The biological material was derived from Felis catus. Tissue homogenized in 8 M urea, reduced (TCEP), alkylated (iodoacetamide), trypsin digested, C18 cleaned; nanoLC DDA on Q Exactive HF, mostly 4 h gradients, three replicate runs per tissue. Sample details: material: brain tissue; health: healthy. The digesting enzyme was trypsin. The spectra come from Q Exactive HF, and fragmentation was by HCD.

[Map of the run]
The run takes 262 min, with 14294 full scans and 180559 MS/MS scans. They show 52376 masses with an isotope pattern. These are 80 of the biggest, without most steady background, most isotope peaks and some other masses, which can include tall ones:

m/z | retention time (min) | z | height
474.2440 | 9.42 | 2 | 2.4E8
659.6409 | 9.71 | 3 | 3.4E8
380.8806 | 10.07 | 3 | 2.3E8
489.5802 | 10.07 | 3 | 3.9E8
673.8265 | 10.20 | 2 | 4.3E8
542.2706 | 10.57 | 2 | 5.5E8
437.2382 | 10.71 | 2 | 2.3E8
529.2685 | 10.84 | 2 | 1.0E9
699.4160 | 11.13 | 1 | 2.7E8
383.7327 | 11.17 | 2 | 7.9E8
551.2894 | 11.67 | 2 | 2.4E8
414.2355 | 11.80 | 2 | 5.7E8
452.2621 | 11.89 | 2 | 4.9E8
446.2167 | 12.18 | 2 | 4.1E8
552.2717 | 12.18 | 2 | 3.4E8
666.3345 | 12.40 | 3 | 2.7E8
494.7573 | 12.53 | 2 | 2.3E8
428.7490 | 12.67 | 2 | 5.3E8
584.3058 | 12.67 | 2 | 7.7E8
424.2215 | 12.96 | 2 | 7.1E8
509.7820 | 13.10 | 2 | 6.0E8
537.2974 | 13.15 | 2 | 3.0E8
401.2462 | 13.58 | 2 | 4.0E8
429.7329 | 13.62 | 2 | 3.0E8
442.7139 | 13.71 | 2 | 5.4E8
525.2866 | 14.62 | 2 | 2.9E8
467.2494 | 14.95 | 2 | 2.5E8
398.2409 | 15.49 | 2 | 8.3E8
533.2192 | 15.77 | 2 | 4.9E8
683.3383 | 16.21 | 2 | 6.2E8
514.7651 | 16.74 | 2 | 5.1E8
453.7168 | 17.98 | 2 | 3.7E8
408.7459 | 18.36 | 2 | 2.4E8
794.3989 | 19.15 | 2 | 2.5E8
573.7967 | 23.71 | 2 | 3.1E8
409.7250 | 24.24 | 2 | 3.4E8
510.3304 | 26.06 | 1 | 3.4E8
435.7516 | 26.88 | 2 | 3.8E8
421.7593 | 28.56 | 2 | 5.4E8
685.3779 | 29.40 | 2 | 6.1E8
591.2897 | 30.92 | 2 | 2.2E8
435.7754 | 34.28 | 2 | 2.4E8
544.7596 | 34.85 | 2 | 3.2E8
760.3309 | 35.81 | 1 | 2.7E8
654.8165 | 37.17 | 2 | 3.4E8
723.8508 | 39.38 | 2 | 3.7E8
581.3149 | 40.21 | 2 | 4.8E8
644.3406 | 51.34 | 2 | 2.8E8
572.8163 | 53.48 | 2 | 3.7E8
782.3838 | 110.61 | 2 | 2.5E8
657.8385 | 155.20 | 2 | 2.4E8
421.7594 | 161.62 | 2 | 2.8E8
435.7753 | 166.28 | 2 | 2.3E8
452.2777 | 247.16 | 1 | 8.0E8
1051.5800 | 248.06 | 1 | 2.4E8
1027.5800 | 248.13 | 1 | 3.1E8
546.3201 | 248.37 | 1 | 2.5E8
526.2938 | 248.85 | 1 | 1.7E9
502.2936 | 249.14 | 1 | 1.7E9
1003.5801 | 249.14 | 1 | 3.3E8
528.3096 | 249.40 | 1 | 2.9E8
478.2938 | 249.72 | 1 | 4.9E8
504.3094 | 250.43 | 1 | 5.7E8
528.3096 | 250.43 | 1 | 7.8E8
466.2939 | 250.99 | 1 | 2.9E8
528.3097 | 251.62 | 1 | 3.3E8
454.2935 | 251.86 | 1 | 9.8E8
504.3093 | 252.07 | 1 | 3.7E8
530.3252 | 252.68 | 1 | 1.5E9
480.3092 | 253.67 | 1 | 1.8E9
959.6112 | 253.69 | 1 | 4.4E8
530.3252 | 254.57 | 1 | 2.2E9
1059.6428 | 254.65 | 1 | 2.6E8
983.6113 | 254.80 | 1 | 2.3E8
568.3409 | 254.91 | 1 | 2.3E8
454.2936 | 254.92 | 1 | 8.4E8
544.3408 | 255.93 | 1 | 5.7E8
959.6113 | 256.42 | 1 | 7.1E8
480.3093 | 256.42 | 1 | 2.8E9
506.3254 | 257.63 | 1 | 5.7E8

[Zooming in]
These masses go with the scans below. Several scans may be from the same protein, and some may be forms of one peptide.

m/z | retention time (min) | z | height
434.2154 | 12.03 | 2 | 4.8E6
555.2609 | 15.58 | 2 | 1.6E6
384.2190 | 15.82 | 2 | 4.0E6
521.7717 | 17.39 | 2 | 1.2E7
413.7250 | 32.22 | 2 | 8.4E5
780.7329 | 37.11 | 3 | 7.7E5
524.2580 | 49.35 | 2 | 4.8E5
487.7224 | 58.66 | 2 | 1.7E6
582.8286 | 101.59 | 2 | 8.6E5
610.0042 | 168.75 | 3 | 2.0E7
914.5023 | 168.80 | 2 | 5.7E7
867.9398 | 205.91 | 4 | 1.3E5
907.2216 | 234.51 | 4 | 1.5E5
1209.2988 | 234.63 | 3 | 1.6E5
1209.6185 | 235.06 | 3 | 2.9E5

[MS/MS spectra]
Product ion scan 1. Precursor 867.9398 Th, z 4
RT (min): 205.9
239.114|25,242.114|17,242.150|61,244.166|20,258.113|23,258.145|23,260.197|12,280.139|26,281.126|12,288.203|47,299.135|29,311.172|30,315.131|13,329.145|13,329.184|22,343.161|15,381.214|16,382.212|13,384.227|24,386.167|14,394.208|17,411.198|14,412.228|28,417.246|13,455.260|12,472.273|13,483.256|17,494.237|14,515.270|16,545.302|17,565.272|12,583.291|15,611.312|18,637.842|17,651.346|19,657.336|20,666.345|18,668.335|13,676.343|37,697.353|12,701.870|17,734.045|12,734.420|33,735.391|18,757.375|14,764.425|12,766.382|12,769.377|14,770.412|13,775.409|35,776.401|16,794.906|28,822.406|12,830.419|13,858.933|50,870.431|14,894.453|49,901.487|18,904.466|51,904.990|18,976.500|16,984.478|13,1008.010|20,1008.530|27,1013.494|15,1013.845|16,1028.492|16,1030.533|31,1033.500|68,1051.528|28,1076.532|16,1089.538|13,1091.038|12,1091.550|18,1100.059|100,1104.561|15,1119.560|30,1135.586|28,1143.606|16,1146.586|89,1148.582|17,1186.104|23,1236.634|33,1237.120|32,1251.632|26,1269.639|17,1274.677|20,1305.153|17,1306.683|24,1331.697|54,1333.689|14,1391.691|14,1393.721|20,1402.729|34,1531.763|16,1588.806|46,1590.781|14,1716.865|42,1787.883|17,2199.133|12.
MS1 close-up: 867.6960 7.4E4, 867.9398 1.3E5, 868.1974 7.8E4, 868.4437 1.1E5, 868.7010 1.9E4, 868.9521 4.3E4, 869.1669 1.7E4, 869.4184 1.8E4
Fragment ions: {"288.203": "y(2)", "417.246": "y(3)", "545.302": "y(4)", "676.343": "y(5)", "775.409": "y(6)", "904.466": "y(7)", "1033.500": "y(8)", "1146.586": "y(9)", "1274.677": "y(10)", "637.842": "y(10)++", "1331.697": "y(11)", "666.345": "y(11)++", "1402.729": "y(12)", "701.870": "y(12)++", "1531.763": "y(13)", "766.382": "y(13)++", "1588.806": "y(14)", "794.906": "y(14)++", "830.419": "y(15)++", "1716.865": "y(16)", "858.933": "y(16)++", "1787.883": "y(17)", "894.453": "y(17)++", "1008.010": "y(20)++", "1051.528": "y(21)++", "2199.133": "y(22)", "1100.059": "y(22)++", "1135.586": "y(23)++", "757.375": "y(23)+++", "1186.104": "y(24)++", "1236.634": "y(25)++", "1305.153": "y(26)++", "870.431": "y(26)+++", "1013.494": "y(31)+++", "242.150": "b(3)", "329.184": "b(4)", "1269.639": "b(14)", "1590.781": "b(34)++", "565.272": "y(9)-NH3++", "657.336": "y(11)-H2O++", "1091.038": "y(22)-H2O++", "1091.550": "y(22)-NH3++", "311.172": "b(4)-H2O", "1251.632": "b(14)-H2O", "239.114": "internal-TH", "242.114": "internal-PSG", "258.145": "internal-SAV", "299.135": "internal-PSGG", "315.131": "internal-GAGE", "329.145": "internal-AGEA", "411.198": "internal-ATHT", "483.256": "internal-PSGGLA"}
Proposed peptide: LGASTSAVATHTTAPSGGLAGAGEAGKLEEVMQELR isolated at M+1
Reliability: near certain
Source protein: Coronin (CORO1B, A0ABI8A6A9)

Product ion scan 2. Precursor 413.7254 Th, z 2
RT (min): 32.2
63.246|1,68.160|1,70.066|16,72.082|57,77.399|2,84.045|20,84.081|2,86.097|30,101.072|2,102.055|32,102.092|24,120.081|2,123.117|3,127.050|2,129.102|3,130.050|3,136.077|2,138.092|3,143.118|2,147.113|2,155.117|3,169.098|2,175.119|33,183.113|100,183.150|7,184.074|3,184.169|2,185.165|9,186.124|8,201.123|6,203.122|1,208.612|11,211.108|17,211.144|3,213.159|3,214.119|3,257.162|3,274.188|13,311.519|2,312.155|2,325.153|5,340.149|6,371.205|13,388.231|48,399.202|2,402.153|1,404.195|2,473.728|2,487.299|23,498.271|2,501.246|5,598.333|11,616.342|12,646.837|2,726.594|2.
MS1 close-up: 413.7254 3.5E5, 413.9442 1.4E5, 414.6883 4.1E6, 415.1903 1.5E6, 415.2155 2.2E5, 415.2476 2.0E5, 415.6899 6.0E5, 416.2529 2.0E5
Fragment ions: {"175.119": "y(1)", "274.188": "y(2)", "388.231": "y(3)", "487.299": "y(4)", "616.342": "y(5)", "211.108": "b(2)", "340.149": "b(3)", "257.162": "y(2)-NH3", "371.205": "y(3)-NH3", "598.333": "y(5)-H2O", "84.045": "a(1)", "183.113": "a(2)", "312.155": "a(3)", "186.124": "internal-VN-CO", "214.119": "internal-VN", "72.082": "V immonium", "101.072": "Q immonium", "102.055": "E immonium"}
Proposed peptide: [Gln->pyro-Glu]-QVEVNVR
Reliability: near certain
Source protein: Hepatocyte growth factor-regulated tyrosine kinase substrate (HGS, A0ABI7ZP91)

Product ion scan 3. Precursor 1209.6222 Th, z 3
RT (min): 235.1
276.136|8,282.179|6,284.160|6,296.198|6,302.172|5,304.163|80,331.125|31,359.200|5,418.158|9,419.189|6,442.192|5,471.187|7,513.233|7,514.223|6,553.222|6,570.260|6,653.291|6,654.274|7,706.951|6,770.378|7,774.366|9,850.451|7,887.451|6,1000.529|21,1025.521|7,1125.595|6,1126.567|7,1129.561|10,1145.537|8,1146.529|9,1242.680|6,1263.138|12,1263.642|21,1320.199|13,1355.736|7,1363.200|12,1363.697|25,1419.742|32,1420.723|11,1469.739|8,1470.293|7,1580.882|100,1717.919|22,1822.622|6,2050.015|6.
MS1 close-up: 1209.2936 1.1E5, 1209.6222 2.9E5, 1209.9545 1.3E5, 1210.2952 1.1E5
Fragment ions: {"304.163": "y(2)", "419.189": "y(3)", "774.366": "y(6)", "887.451": "y(7)", "1000.529": "y(8)", "1242.680": "y(10)", "1355.736": "y(11)", "1580.882": "y(13)", "1717.919": "y(14)", "2050.015": "y(17)", "1025.521": "y(17)++", "1125.595": "y(19)++", "1263.138": "y(21)++", "1363.200": "y(23)++", "1419.742": "y(24)++", "302.172": "b(3)", "850.451": "y(14)-H2O++", "284.160": "b(3)-H2O", "513.233": "b(5)-H2O", "514.223": "b(5)-NH3", "770.378": "b(8)-H2O", "276.136": "internal-FQ", "331.125": "internal-TND", "418.158": "internal-TNDS", "1263.642": "y(21)++ M+1", "1363.697": "y(23)++ M+1"}
Proposed peptide: SITNDSAVLSLFQSINSMHPQLLELLNQLDER isolated at M+1
Reliability: likely
Runners-up: SITNDSAVLSLFQ[Deamidated]SINSMHPQLLELLNQLDER (long shot)
Either deamidation, or the instrument picked a heavier isotope.
Source protein: Hepatocyte growth factor-regulated tyrosine kinase substrate (HGS, A0ABI7ZP91)

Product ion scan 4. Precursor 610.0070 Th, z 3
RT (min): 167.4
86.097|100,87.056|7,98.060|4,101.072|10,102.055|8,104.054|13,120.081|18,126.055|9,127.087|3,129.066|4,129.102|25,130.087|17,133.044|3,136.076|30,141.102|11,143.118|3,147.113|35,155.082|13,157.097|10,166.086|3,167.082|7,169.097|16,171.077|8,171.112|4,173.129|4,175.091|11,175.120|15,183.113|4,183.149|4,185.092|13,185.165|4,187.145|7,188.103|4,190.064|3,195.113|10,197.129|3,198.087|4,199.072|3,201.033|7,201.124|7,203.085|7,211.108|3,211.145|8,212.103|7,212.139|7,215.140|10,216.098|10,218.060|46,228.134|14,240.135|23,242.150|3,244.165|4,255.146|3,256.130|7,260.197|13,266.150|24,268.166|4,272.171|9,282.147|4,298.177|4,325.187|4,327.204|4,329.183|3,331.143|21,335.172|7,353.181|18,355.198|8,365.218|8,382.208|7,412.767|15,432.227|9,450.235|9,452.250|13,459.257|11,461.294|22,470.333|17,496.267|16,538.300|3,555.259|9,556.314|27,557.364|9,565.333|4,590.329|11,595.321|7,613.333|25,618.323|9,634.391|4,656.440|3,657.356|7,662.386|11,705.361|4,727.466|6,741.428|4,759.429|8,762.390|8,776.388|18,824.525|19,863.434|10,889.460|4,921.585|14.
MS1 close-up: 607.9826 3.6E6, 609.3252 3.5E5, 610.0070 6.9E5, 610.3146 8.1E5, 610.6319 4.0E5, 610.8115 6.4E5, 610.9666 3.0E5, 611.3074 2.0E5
Fragment ions: {"147.113": "y(1)", "260.197": "y(2)", "187.145": "y(3)++", "470.333": "y(4)", "557.364": "y(5)", "656.440": "y(6)", "727.466": "y(7)", "824.525": "y(8)", "412.767": "y(8)++", "921.585": "y(9)", "461.294": "y(9)++", "203.085": "b(2)", "555.259": "b(6)", "129.102": "y(1)-H2O", "130.087": "y(1)-NH3", "175.091": "a(2)", "256.130": "internal-ASP", "266.150": "internal-PPA", "268.166": "internal-PAV", "282.147": "internal-SPP", "298.177": "internal-SPI", "353.181": "internal-ASPP", "355.198": "internal-PAVS", "365.218": "internal-PPAV", "450.235": "internal-PPAPS", "452.250": "internal-PPAVS", "565.333": "internal-PAVSPI", "86.097": "L/I immonium", "104.054": "M immonium"}
Proposed peptide: MASPPAPSPAPPAVSPIIK
Reliability: near certain
Source protein: CRIB domain-containing protein (CDC42EP1, A0ABI7ZFK7)

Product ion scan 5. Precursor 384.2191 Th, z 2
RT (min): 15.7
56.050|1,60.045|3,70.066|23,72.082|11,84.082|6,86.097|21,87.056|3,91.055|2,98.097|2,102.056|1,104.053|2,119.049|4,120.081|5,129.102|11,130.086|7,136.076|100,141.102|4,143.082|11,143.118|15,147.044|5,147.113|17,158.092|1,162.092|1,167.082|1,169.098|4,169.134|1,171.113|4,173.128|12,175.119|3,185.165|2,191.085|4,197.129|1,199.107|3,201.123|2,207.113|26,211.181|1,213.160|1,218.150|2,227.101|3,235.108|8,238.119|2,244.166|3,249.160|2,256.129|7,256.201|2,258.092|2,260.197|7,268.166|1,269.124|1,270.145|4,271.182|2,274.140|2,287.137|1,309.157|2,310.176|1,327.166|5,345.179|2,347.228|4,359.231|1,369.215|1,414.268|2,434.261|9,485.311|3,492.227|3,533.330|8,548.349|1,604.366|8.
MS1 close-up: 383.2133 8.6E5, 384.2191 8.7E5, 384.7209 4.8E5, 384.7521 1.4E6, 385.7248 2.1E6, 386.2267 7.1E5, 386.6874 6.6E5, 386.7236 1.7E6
Fragment ions: {"147.113": "y(1)", "260.197": "y(2)", "347.228": "y(3)", "434.261": "y(4)", "533.330": "y(5)", "604.366": "y(6)", "235.108": "b(2)", "129.102": "y(1)-H2O", "130.086": "y(1)-NH3", "207.113": "a(2)", "143.118": "internal-AV-CO", "171.113": "internal-AV", "173.128": "internal-SI-CO", "201.123": "internal-SI", "256.129": "internal-VSS-H2O", "274.140": "internal-VSS", "345.179": "internal-AVSS", "60.045": "S immonium", "72.082": "V immonium", "84.082": "K-NH3 immonium", "86.097": "L/I immonium", "136.076": "Y immonium"}
Proposed peptide: YAVSSIK
Reliability: near certain
Source protein: Hepatocyte growth factor-regulated tyrosine kinase substrate (HGS, A0ABI7ZP91)

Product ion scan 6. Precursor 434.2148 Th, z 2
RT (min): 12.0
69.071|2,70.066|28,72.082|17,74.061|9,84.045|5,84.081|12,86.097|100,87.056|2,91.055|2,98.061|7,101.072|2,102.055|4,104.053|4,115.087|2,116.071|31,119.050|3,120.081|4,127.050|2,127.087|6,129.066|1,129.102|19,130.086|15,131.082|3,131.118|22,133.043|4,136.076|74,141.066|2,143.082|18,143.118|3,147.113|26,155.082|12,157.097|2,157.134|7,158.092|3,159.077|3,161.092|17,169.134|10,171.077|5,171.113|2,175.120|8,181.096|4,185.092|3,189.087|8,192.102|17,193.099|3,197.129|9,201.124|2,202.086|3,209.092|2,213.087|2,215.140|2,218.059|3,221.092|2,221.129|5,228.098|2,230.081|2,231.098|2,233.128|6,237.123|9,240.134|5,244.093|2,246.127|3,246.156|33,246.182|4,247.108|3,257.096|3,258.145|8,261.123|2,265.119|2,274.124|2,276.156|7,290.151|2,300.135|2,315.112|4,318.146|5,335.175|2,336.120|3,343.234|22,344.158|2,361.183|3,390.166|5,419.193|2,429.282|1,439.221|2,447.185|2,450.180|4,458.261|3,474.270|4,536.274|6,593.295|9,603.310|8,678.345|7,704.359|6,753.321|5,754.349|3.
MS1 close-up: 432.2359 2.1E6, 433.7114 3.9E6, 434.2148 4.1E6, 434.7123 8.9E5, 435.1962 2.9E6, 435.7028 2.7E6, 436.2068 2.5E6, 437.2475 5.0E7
Fragment ions: {"175.120": "y(1)", "246.156": "y(2)", "361.183": "y(3)", "474.270": "y(4)", "603.310": "y(5)", "704.359": "y(6)", "265.119": "b(2)", "158.092": "y(1)-NH3", "344.158": "y(3)-NH3", "247.108": "b(2)-H2O", "237.123": "a(2)", "74.061": "T immonium", "84.045": "E-H2O immonium", "86.097": "L/I immonium", "102.055": "E immonium", "136.076": "Y immonium"}
Proposed peptide: YTEIDAR
Reliability: near certain
Source protein: CRIB domain-containing protein (CDC42EP1, A0ABI7ZFK7)

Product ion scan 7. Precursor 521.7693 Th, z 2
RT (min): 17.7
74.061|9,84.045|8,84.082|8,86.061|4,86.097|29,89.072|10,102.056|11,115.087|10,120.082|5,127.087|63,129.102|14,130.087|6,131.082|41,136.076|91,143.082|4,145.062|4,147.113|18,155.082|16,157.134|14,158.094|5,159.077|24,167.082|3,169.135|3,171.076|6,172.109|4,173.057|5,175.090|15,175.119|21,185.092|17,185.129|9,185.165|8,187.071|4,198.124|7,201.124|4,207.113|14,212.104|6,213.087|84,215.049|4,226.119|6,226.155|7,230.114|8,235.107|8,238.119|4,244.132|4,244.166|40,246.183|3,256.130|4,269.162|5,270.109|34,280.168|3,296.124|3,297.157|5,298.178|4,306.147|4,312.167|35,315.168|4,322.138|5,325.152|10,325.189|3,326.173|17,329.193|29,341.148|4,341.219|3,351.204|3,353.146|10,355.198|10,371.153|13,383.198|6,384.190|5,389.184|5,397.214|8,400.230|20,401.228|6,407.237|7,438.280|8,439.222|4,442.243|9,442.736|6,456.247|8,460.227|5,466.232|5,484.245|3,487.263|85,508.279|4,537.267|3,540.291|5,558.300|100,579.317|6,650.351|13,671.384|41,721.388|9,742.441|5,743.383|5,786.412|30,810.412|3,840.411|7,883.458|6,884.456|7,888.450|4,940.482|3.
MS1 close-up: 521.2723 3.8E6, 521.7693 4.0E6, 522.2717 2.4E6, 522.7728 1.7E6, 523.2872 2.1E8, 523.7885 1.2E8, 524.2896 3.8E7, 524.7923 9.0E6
Fragment ions: {"147.113": "y(1)", "244.166": "y(2)", "407.237": "y(3)", "508.279": "y(4)", "579.317": "y(5)", "650.351": "y(6)", "721.388": "y(7)", "884.456": "y(8)", "442.736": "y(8)++", "159.077": "b(2)", "322.138": "b(3)", "129.102": "y(1)-H2O", "130.087": "y(1)-NH3", "226.155": "y(2)-H2O", "131.082": "a(2)", "226.119": "internal-AAT-H2O", "244.132": "internal-AAT", "306.147": "internal-AYA", "315.168": "internal-AAAT", "74.061": "T immonium", "84.082": "K-NH3 immonium", "136.076": "Y immonium"}
Proposed peptide: SAYAAATYPK
Reliability: near certain
Source protein: Hepatocyte growth factor-regulated tyrosine kinase substrate (HGS, A0ABI7ZP91)
Probable second peptide in the scan: TGPDLASAPGR (2+, m/z 521.28): y(1) 175.119, b(3) 256.130, y(3) 329.193, y(4) 400.230, y(5) 487.263, y(6) 558.300, y(7) 671.384, y(8) 786.412, y(10) 940.482

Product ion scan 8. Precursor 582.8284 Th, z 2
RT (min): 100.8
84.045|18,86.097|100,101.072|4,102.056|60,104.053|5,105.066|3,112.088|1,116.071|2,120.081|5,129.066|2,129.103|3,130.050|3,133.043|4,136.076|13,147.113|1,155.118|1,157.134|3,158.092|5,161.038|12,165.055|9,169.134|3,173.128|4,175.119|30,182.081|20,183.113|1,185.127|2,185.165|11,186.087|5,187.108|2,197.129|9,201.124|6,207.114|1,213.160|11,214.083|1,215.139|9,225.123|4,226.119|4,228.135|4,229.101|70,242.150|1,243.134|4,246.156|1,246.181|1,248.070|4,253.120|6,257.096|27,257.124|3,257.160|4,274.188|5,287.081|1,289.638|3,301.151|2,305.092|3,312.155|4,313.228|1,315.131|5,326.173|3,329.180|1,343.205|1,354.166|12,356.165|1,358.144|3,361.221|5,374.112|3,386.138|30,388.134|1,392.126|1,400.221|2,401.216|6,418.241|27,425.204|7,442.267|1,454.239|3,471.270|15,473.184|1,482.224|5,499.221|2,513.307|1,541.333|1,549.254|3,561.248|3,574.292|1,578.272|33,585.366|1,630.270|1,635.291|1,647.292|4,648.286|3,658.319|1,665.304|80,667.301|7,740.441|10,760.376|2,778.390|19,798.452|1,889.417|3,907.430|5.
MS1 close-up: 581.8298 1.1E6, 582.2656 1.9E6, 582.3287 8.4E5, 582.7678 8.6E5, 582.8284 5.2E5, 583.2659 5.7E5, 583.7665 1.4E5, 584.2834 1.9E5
Fragment ions: {"175.119": "y(1)", "246.156": "y(2)", "471.270": "y(4)", "740.441": "y(7)", "354.166": "b(3)", "425.204": "b(4)", "482.224": "b(5)", "158.092": "y(1)-NH3", "454.239": "y(4)-NH3", "84.045": "a(1)", "326.173": "a(3)", "228.135": "internal-AGV", "242.150": "internal-LAG", "86.097": "L/I immonium", "101.072": "Q immonium", "102.056": "E immonium", "112.088": "R-NH3 immonium"}
Proposed peptide: [Gln->pyro-Glu]-QELAGVLPQAR
Reliability: very likely
Source protein: CRIB domain-containing protein (CDC42EP1, A0ABI7ZFK7)

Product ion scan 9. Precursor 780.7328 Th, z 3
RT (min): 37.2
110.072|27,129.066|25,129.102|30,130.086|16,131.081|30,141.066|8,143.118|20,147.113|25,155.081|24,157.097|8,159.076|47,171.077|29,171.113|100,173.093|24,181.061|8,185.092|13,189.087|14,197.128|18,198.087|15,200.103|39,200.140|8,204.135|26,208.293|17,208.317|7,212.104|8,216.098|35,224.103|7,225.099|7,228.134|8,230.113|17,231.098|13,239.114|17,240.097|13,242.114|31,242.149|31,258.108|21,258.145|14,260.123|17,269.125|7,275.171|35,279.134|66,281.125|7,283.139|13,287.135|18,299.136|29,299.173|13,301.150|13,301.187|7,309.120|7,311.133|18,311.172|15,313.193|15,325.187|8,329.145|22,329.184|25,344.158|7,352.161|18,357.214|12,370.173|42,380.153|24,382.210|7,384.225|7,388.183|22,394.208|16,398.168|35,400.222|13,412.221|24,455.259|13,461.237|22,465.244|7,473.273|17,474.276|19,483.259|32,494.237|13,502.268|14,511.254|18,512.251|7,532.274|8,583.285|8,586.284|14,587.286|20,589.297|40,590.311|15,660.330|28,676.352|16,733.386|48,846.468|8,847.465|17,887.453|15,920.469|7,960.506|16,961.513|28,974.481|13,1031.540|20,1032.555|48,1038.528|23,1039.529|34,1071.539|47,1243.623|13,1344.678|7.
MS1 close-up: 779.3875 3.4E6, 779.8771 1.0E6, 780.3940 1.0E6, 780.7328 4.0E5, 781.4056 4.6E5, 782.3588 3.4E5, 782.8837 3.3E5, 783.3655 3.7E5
Fragment ions: {"147.113": "y(1)", "204.135": "y(2)", "275.171": "y(3)", "461.237": "y(5)", "532.274": "y(6)", "589.297": "y(7)", "660.330": "y(8)", "887.453": "y(11)", "974.481": "y(12)", "1071.539": "y(13)", "1243.623": "y(15)", "1344.678": "y(16)", "171.113": "b(2)", "242.149": "b(3)", "329.184": "b(4)", "129.102": "y(1)-H2O", "130.086": "y(1)-NH3", "258.145": "y(3)-NH3", "311.172": "b(4)-H2O", "412.221": "b(5)-H2O", "143.118": "a(2)", "301.187": "a(4)", "198.087": "internal-GAS-H2O", "200.103": "internal-AGA", "216.098": "internal-GAS", "224.103": "internal-PSG-H2O", "228.134": "internal-GGL", "240.097": "internal-AGE-H2O", "242.114": "internal-PSG", "258.108": "internal-AGE", "260.123": "internal-AST", "299.136": "internal-PSGG", "299.173": "internal-GGLA", "329.145": "internal-AGEA", "483.259": "internal-PSGGLA", "110.072": "H immonium"}
Proposed peptide: LGASTSAVATHTTAPSGGLAGAGEAGK
Reliability: near certain
Source protein: Coronin (CORO1B, A0ABI8A6A9)

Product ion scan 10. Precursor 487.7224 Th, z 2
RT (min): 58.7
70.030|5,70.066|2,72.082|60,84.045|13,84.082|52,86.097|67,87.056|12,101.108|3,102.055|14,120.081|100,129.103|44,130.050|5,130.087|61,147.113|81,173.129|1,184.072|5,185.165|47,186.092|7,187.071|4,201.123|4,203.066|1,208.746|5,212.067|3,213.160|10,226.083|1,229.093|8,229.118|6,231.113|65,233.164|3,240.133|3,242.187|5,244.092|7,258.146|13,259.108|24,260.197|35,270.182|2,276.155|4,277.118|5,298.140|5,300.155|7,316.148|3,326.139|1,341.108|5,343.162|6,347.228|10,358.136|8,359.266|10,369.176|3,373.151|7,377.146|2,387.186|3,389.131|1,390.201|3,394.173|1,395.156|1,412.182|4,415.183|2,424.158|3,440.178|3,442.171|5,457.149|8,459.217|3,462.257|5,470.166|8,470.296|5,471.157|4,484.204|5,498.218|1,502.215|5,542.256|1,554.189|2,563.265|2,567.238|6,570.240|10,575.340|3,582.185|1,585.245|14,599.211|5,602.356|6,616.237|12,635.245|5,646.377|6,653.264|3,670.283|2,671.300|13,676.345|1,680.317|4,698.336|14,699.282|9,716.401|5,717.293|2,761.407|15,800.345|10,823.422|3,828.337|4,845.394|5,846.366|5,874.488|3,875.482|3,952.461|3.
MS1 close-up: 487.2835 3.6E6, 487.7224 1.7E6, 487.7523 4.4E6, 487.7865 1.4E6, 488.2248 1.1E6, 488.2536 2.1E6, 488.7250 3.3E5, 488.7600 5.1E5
Fragment ions: {"147.113": "y(1)", "276.155": "y(2)", "717.293": "y(5)", "845.394": "y(6)", "258.146": "b(2)", "699.282": "b(5)", "828.337": "b(6)", "129.103": "y(1)-H2O", "130.087": "y(1)-NH3", "240.133": "b(2)-H2O", "102.055": "a(1)", "84.045": "E-H2O immonium", "84.082": "K-NH3 immonium", "101.108": "K immonium"}
Proposed peptide: EKMM[Oxidation]YEK
Reliability: long shot
Runners-up: EKM[Oxidation]MYEK (long shot)
Same sequence; the site is what is uncertain.
Source protein: Tubulin-specific chaperone A (TBCA, A0ABI7YUD5), if the peptide is right

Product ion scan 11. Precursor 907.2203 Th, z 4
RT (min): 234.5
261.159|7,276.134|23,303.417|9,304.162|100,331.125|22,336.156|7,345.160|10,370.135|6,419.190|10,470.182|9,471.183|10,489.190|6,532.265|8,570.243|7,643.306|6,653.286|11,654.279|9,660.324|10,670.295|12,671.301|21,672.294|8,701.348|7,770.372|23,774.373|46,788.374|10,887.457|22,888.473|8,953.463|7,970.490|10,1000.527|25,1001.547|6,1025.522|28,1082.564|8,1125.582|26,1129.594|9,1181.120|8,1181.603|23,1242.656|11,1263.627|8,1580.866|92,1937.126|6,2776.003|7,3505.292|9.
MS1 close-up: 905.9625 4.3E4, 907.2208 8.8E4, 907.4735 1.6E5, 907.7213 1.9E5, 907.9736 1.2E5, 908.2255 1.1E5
Fragment ions: {"304.162": "y(2)", "419.190": "y(3)", "532.265": "y(4)", "660.324": "y(5)", "774.373": "y(6)", "887.457": "y(7)", "1000.527": "y(8)", "1129.594": "y(9)", "1242.656": "y(10)", "1580.866": "y(13)", "1025.522": "y(17)++", "1125.582": "y(19)++", "788.374": "b(8)", "643.306": "y(5)-NH3", "1181.120": "y(20)-NH3++", "671.301": "b(7)-H2O", "672.294": "b(7)-NH3", "770.372": "b(8)-H2O", "970.490": "b(10)-H2O", "261.159": "internal-LF", "276.134": "internal-FQ", "331.125": "internal-TND", "470.182": "internal-NSMH"}
Proposed peptide: SITNDSAVLSLFQSINSMHPQLLELLNQLDER
Reliability: very likely
Source protein: Hepatocyte growth factor-regulated tyrosine kinase substrate (HGS, A0ABI7ZP91)

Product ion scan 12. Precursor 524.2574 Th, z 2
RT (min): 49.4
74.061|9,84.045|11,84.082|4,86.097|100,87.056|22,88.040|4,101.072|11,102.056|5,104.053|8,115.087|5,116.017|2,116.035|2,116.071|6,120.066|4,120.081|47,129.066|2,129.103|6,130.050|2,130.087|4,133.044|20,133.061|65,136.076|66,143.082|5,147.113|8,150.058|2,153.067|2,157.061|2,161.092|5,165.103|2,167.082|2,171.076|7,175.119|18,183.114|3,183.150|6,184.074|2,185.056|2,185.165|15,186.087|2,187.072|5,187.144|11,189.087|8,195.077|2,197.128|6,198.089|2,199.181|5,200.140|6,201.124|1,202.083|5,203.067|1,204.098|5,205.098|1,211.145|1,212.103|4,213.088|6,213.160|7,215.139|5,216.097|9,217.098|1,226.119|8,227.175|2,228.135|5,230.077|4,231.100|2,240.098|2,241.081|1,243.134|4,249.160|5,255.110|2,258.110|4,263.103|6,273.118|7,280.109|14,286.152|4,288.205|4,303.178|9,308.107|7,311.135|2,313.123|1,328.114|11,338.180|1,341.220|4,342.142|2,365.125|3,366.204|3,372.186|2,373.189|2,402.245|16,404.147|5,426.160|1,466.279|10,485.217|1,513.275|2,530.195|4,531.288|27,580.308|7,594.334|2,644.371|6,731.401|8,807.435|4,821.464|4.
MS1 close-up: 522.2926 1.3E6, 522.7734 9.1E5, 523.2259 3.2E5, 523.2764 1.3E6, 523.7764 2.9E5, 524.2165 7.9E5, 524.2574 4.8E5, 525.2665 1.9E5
Fragment ions: {"175.119": "y(1)", "303.178": "y(2)", "402.245": "y(3)", "531.288": "y(4)", "644.371": "y(5)", "807.435": "y(6)", "241.081": "b(2)", "404.147": "b(3)", "286.152": "y(2)-NH3", "513.275": "y(4)-H2O", "84.045": "a(1)", "213.088": "a(2)", "86.097": "L/I immonium", "101.072": "Q immonium", "102.056": "E immonium", "136.076": "Y immonium"}
Proposed peptide: [Gln->pyro-Glu]-QEYLEVQR
Reliability: near certain
Source protein: Hepatocyte growth factor-regulated tyrosine kinase substrate (HGS, A0ABI7ZP91)

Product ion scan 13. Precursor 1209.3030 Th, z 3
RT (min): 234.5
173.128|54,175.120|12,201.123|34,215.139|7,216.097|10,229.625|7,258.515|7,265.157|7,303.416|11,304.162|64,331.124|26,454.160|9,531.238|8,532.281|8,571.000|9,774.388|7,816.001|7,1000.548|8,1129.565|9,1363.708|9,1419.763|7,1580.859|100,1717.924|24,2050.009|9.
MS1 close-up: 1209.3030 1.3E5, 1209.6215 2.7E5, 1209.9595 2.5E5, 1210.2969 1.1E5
The same neutral mass as scan 11, in a different charge state and at about the same time. Shared peaks include that scan's y(2), y(6), y(8) and y(13).
Fragment ions: {"175.120": "y(1)", "304.162": "y(2)", "532.281": "y(4)", "774.388": "y(6)", "1000.548": "y(8)", "1129.565": "y(9)", "1580.859": "y(13)", "1717.924": "y(14)", "2050.009": "y(17)", "1419.763": "y(24)++", "201.123": "b(2)", "531.238": "b(5)", "173.128": "a(2)", "215.139": "internal-IT", "216.097": "internal-TN", "331.124": "internal-TND"}
Proposed peptide: SITNDSAVLSLFQSINSMHPQLLELLNQLDER
Reliability: very likely
Source protein: Hepatocyte growth factor-regulated tyrosine kinase substrate (HGS, A0ABI7ZP91)

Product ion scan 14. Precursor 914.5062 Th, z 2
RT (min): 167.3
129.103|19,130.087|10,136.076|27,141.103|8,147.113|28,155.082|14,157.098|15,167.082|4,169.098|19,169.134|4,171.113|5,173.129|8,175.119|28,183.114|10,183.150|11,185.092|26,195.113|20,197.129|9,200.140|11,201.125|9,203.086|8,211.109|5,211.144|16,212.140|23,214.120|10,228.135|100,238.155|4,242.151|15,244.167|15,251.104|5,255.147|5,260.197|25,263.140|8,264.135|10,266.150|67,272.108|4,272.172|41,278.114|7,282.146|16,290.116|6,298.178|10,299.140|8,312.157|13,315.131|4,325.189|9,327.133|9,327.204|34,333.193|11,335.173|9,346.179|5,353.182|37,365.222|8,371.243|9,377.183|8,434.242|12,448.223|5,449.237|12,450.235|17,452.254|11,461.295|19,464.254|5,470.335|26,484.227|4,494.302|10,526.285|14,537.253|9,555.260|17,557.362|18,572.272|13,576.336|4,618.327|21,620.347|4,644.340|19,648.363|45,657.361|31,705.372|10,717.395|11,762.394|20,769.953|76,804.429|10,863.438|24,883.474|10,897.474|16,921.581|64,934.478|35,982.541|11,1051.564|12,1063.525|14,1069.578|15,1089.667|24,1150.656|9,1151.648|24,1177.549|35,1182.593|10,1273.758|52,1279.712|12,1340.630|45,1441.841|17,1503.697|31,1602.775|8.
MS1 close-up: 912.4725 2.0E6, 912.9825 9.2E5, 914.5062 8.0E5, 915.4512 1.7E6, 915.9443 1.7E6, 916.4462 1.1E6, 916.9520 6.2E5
The same neutral mass as scan 4, in a different charge state and at about the same time. Shared peaks include that scan's b(2), b(6), y(1), y(2), y(4), y(5), y(9) and y(9)++.
Fragment ions: {"147.113": "y(1)", "260.197": "y(2)", "470.335": "y(4)", "557.362": "y(5)", "921.581": "y(9)", "461.295": "y(9)++", "1089.667": "y(11)", "1273.758": "y(13)", "1441.841": "y(15)", "769.953": "y(16)++", "203.086": "b(2)", "290.116": "b(3)", "484.227": "b(5)", "555.260": "b(6)", "129.103": "y(1)-H2O", "130.087": "y(1)-NH3", "272.108": "b(3)-H2O", "537.253": "b(6)-H2O", "264.135": "internal-SPP-H2O", "266.150": "internal-PPA", "282.146": "internal-SPP", "298.178": "internal-SPI", "353.182": "internal-ASPP", "365.222": "internal-PPAV", "434.242": "internal-PAPPA", "450.235": "internal-PPAPS", "452.254": "internal-PPAVS"}
Proposed peptide: MASPPAPSPAPPAVSPIIK
Reliability: near certain
Source protein: CRIB domain-containing protein (CDC42EP1, A0ABI7ZFK7)

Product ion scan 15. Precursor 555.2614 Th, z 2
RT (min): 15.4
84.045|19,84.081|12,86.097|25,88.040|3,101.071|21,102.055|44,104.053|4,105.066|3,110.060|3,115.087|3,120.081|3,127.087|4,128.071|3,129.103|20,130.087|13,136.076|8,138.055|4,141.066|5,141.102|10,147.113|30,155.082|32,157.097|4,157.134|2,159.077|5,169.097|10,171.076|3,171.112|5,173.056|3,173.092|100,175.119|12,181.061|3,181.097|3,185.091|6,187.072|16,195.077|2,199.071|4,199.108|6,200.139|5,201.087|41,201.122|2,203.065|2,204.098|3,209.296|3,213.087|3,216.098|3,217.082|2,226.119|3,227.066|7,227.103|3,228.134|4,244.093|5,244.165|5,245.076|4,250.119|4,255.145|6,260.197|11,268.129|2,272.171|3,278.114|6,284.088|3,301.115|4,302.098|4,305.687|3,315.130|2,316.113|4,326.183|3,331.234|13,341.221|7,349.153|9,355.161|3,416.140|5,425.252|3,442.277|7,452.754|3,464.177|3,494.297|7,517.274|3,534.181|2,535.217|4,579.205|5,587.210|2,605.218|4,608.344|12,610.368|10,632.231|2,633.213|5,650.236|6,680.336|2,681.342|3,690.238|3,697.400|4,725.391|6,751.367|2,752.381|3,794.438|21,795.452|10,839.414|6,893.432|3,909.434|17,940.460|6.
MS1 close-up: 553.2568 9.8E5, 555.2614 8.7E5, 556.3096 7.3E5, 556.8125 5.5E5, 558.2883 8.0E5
Fragment ions: {"147.113": "y(1)", "260.197": "y(2)", "331.234": "y(3)", "494.297": "y(4)", "608.344": "y(5)", "909.434": "y(8)", "201.087": "b(2)", "316.113": "b(3)", "129.103": "y(1)-H2O", "130.087": "y(1)-NH3", "173.092": "a(2)", "284.088": "internal-EDG-H2O", "301.115": "internal-GEN", "302.098": "internal-EDG", "349.153": "internal-NYA", "416.140": "internal-DGEN", "464.177": "internal-GENY", "84.045": "E-H2O immonium", "84.081": "K-NH3 immonium", "86.097": "L/I immonium", "88.040": "D immonium", "102.055": "E immonium", "136.076": "Y immonium"}
Proposed peptide: AEDGENYAIK
Reliability: near certain
Source protein: Tubulin-specific chaperone A (TBCA, A0ABI7YUD5)

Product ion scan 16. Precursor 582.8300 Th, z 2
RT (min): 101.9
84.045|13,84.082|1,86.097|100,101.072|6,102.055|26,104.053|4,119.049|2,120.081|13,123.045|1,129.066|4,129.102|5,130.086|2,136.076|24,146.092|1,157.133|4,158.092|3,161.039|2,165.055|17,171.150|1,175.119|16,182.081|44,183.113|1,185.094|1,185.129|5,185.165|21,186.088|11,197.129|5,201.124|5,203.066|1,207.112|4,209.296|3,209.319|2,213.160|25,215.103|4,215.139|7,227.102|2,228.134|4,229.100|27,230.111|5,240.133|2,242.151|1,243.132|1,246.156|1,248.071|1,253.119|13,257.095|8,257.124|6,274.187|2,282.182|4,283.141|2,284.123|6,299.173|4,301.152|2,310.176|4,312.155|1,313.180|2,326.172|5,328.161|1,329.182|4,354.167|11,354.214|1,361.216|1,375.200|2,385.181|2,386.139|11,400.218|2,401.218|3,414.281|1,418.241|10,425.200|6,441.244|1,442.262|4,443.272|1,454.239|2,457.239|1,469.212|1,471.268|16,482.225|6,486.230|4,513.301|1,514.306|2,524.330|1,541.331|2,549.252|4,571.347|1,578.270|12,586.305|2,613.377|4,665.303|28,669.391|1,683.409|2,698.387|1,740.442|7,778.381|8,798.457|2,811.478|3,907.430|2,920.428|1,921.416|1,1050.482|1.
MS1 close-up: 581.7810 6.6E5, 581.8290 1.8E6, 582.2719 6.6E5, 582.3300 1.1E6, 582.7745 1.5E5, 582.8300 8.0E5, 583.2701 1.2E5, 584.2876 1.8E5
The same precursor as scan 8. Shared peaks include that scan's b(3), b(4), b(5), y(1), y(2), y(4) and y(7).
Fragment ions: {"175.119": "y(1)", "246.156": "y(2)", "471.268": "y(4)", "740.442": "y(7)", "811.478": "y(8)", "354.167": "b(3)", "425.200": "b(4)", "482.225": "b(5)", "158.092": "y(1)-NH3", "454.239": "y(4)-NH3", "84.045": "a(1)", "326.172": "a(3)", "228.134": "internal-AGV", "242.151": "internal-LAG", "86.097": "L/I immonium", "101.072": "Q immonium", "102.055": "E immonium"}
Proposed peptide: [Gln->pyro-Glu]-QELAGVLPQAR
Reliability: near certain
Source protein: CRIB domain-containing protein (CDC42EP1, A0ABI7ZFK7)

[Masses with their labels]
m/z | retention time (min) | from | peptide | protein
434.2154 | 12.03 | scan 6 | YTEIDAR | CDC42EP1
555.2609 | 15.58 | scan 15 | AEDGENYAIK | TBCA
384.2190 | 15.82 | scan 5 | YAVSSIK | HGS
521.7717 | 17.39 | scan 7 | SAYAAATYPK | HGS
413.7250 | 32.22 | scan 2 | [Gln->pyro-Glu]-QVEVNVR | HGS
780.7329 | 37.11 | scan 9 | LGASTSAVATHTTAPSGGLAGAGEAGK | CORO1B
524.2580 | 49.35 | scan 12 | [Gln->pyro-Glu]-QEYLEVQR | HGS
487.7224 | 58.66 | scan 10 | EKMM[Oxidation]YEK (only a guess) | TBCA, if the peptide is right
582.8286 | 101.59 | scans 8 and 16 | [Gln->pyro-Glu]-QELAGVLPQAR | CDC42EP1
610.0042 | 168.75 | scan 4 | MASPPAPSPAPPAVSPIIK | CDC42EP1
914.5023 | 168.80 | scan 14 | MASPPAPSPAPPAVSPIIK | CDC42EP1
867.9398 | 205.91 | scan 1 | LGASTSAVATHTTAPSGGLAGAGEAGKLEEVMQELR isolated at M+1 | CORO1B
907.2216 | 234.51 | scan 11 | SITNDSAVLSLFQSINSMHPQLLELLNQLDER | HGS
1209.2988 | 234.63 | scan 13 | SITNDSAVLSLFQSINSMHPQLLELLNQLDER | HGS
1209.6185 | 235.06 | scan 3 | SITNDSAVLSLFQSINSMHPQLLELLNQLDER isolated at M+1 (uncertain) | HGS

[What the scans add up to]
- Scans 1 and 9: 2 peptides of Coronin (CORO1B, A0ABI8A6A9). These scans cover residues 573-608 of its 636 residues.
- Scans 2, 3, 5, 7, 11, 12 and 13: 5 peptides of Hepatocyte growth factor-regulated tyrosine kinase substrate (HGS, A0ABI7ZP91). These scans cover residues 44-50, 99-105, 284-293, 433-464 and 523-530 of its 805 residues.
- Scans 4, 6, 8, 14 and 16: 3 peptides of CRIB domain-containing protein (CDC42EP1, A0ABI7ZFK7). These scans cover residues 257-275 and 465-482 of its 525 residues.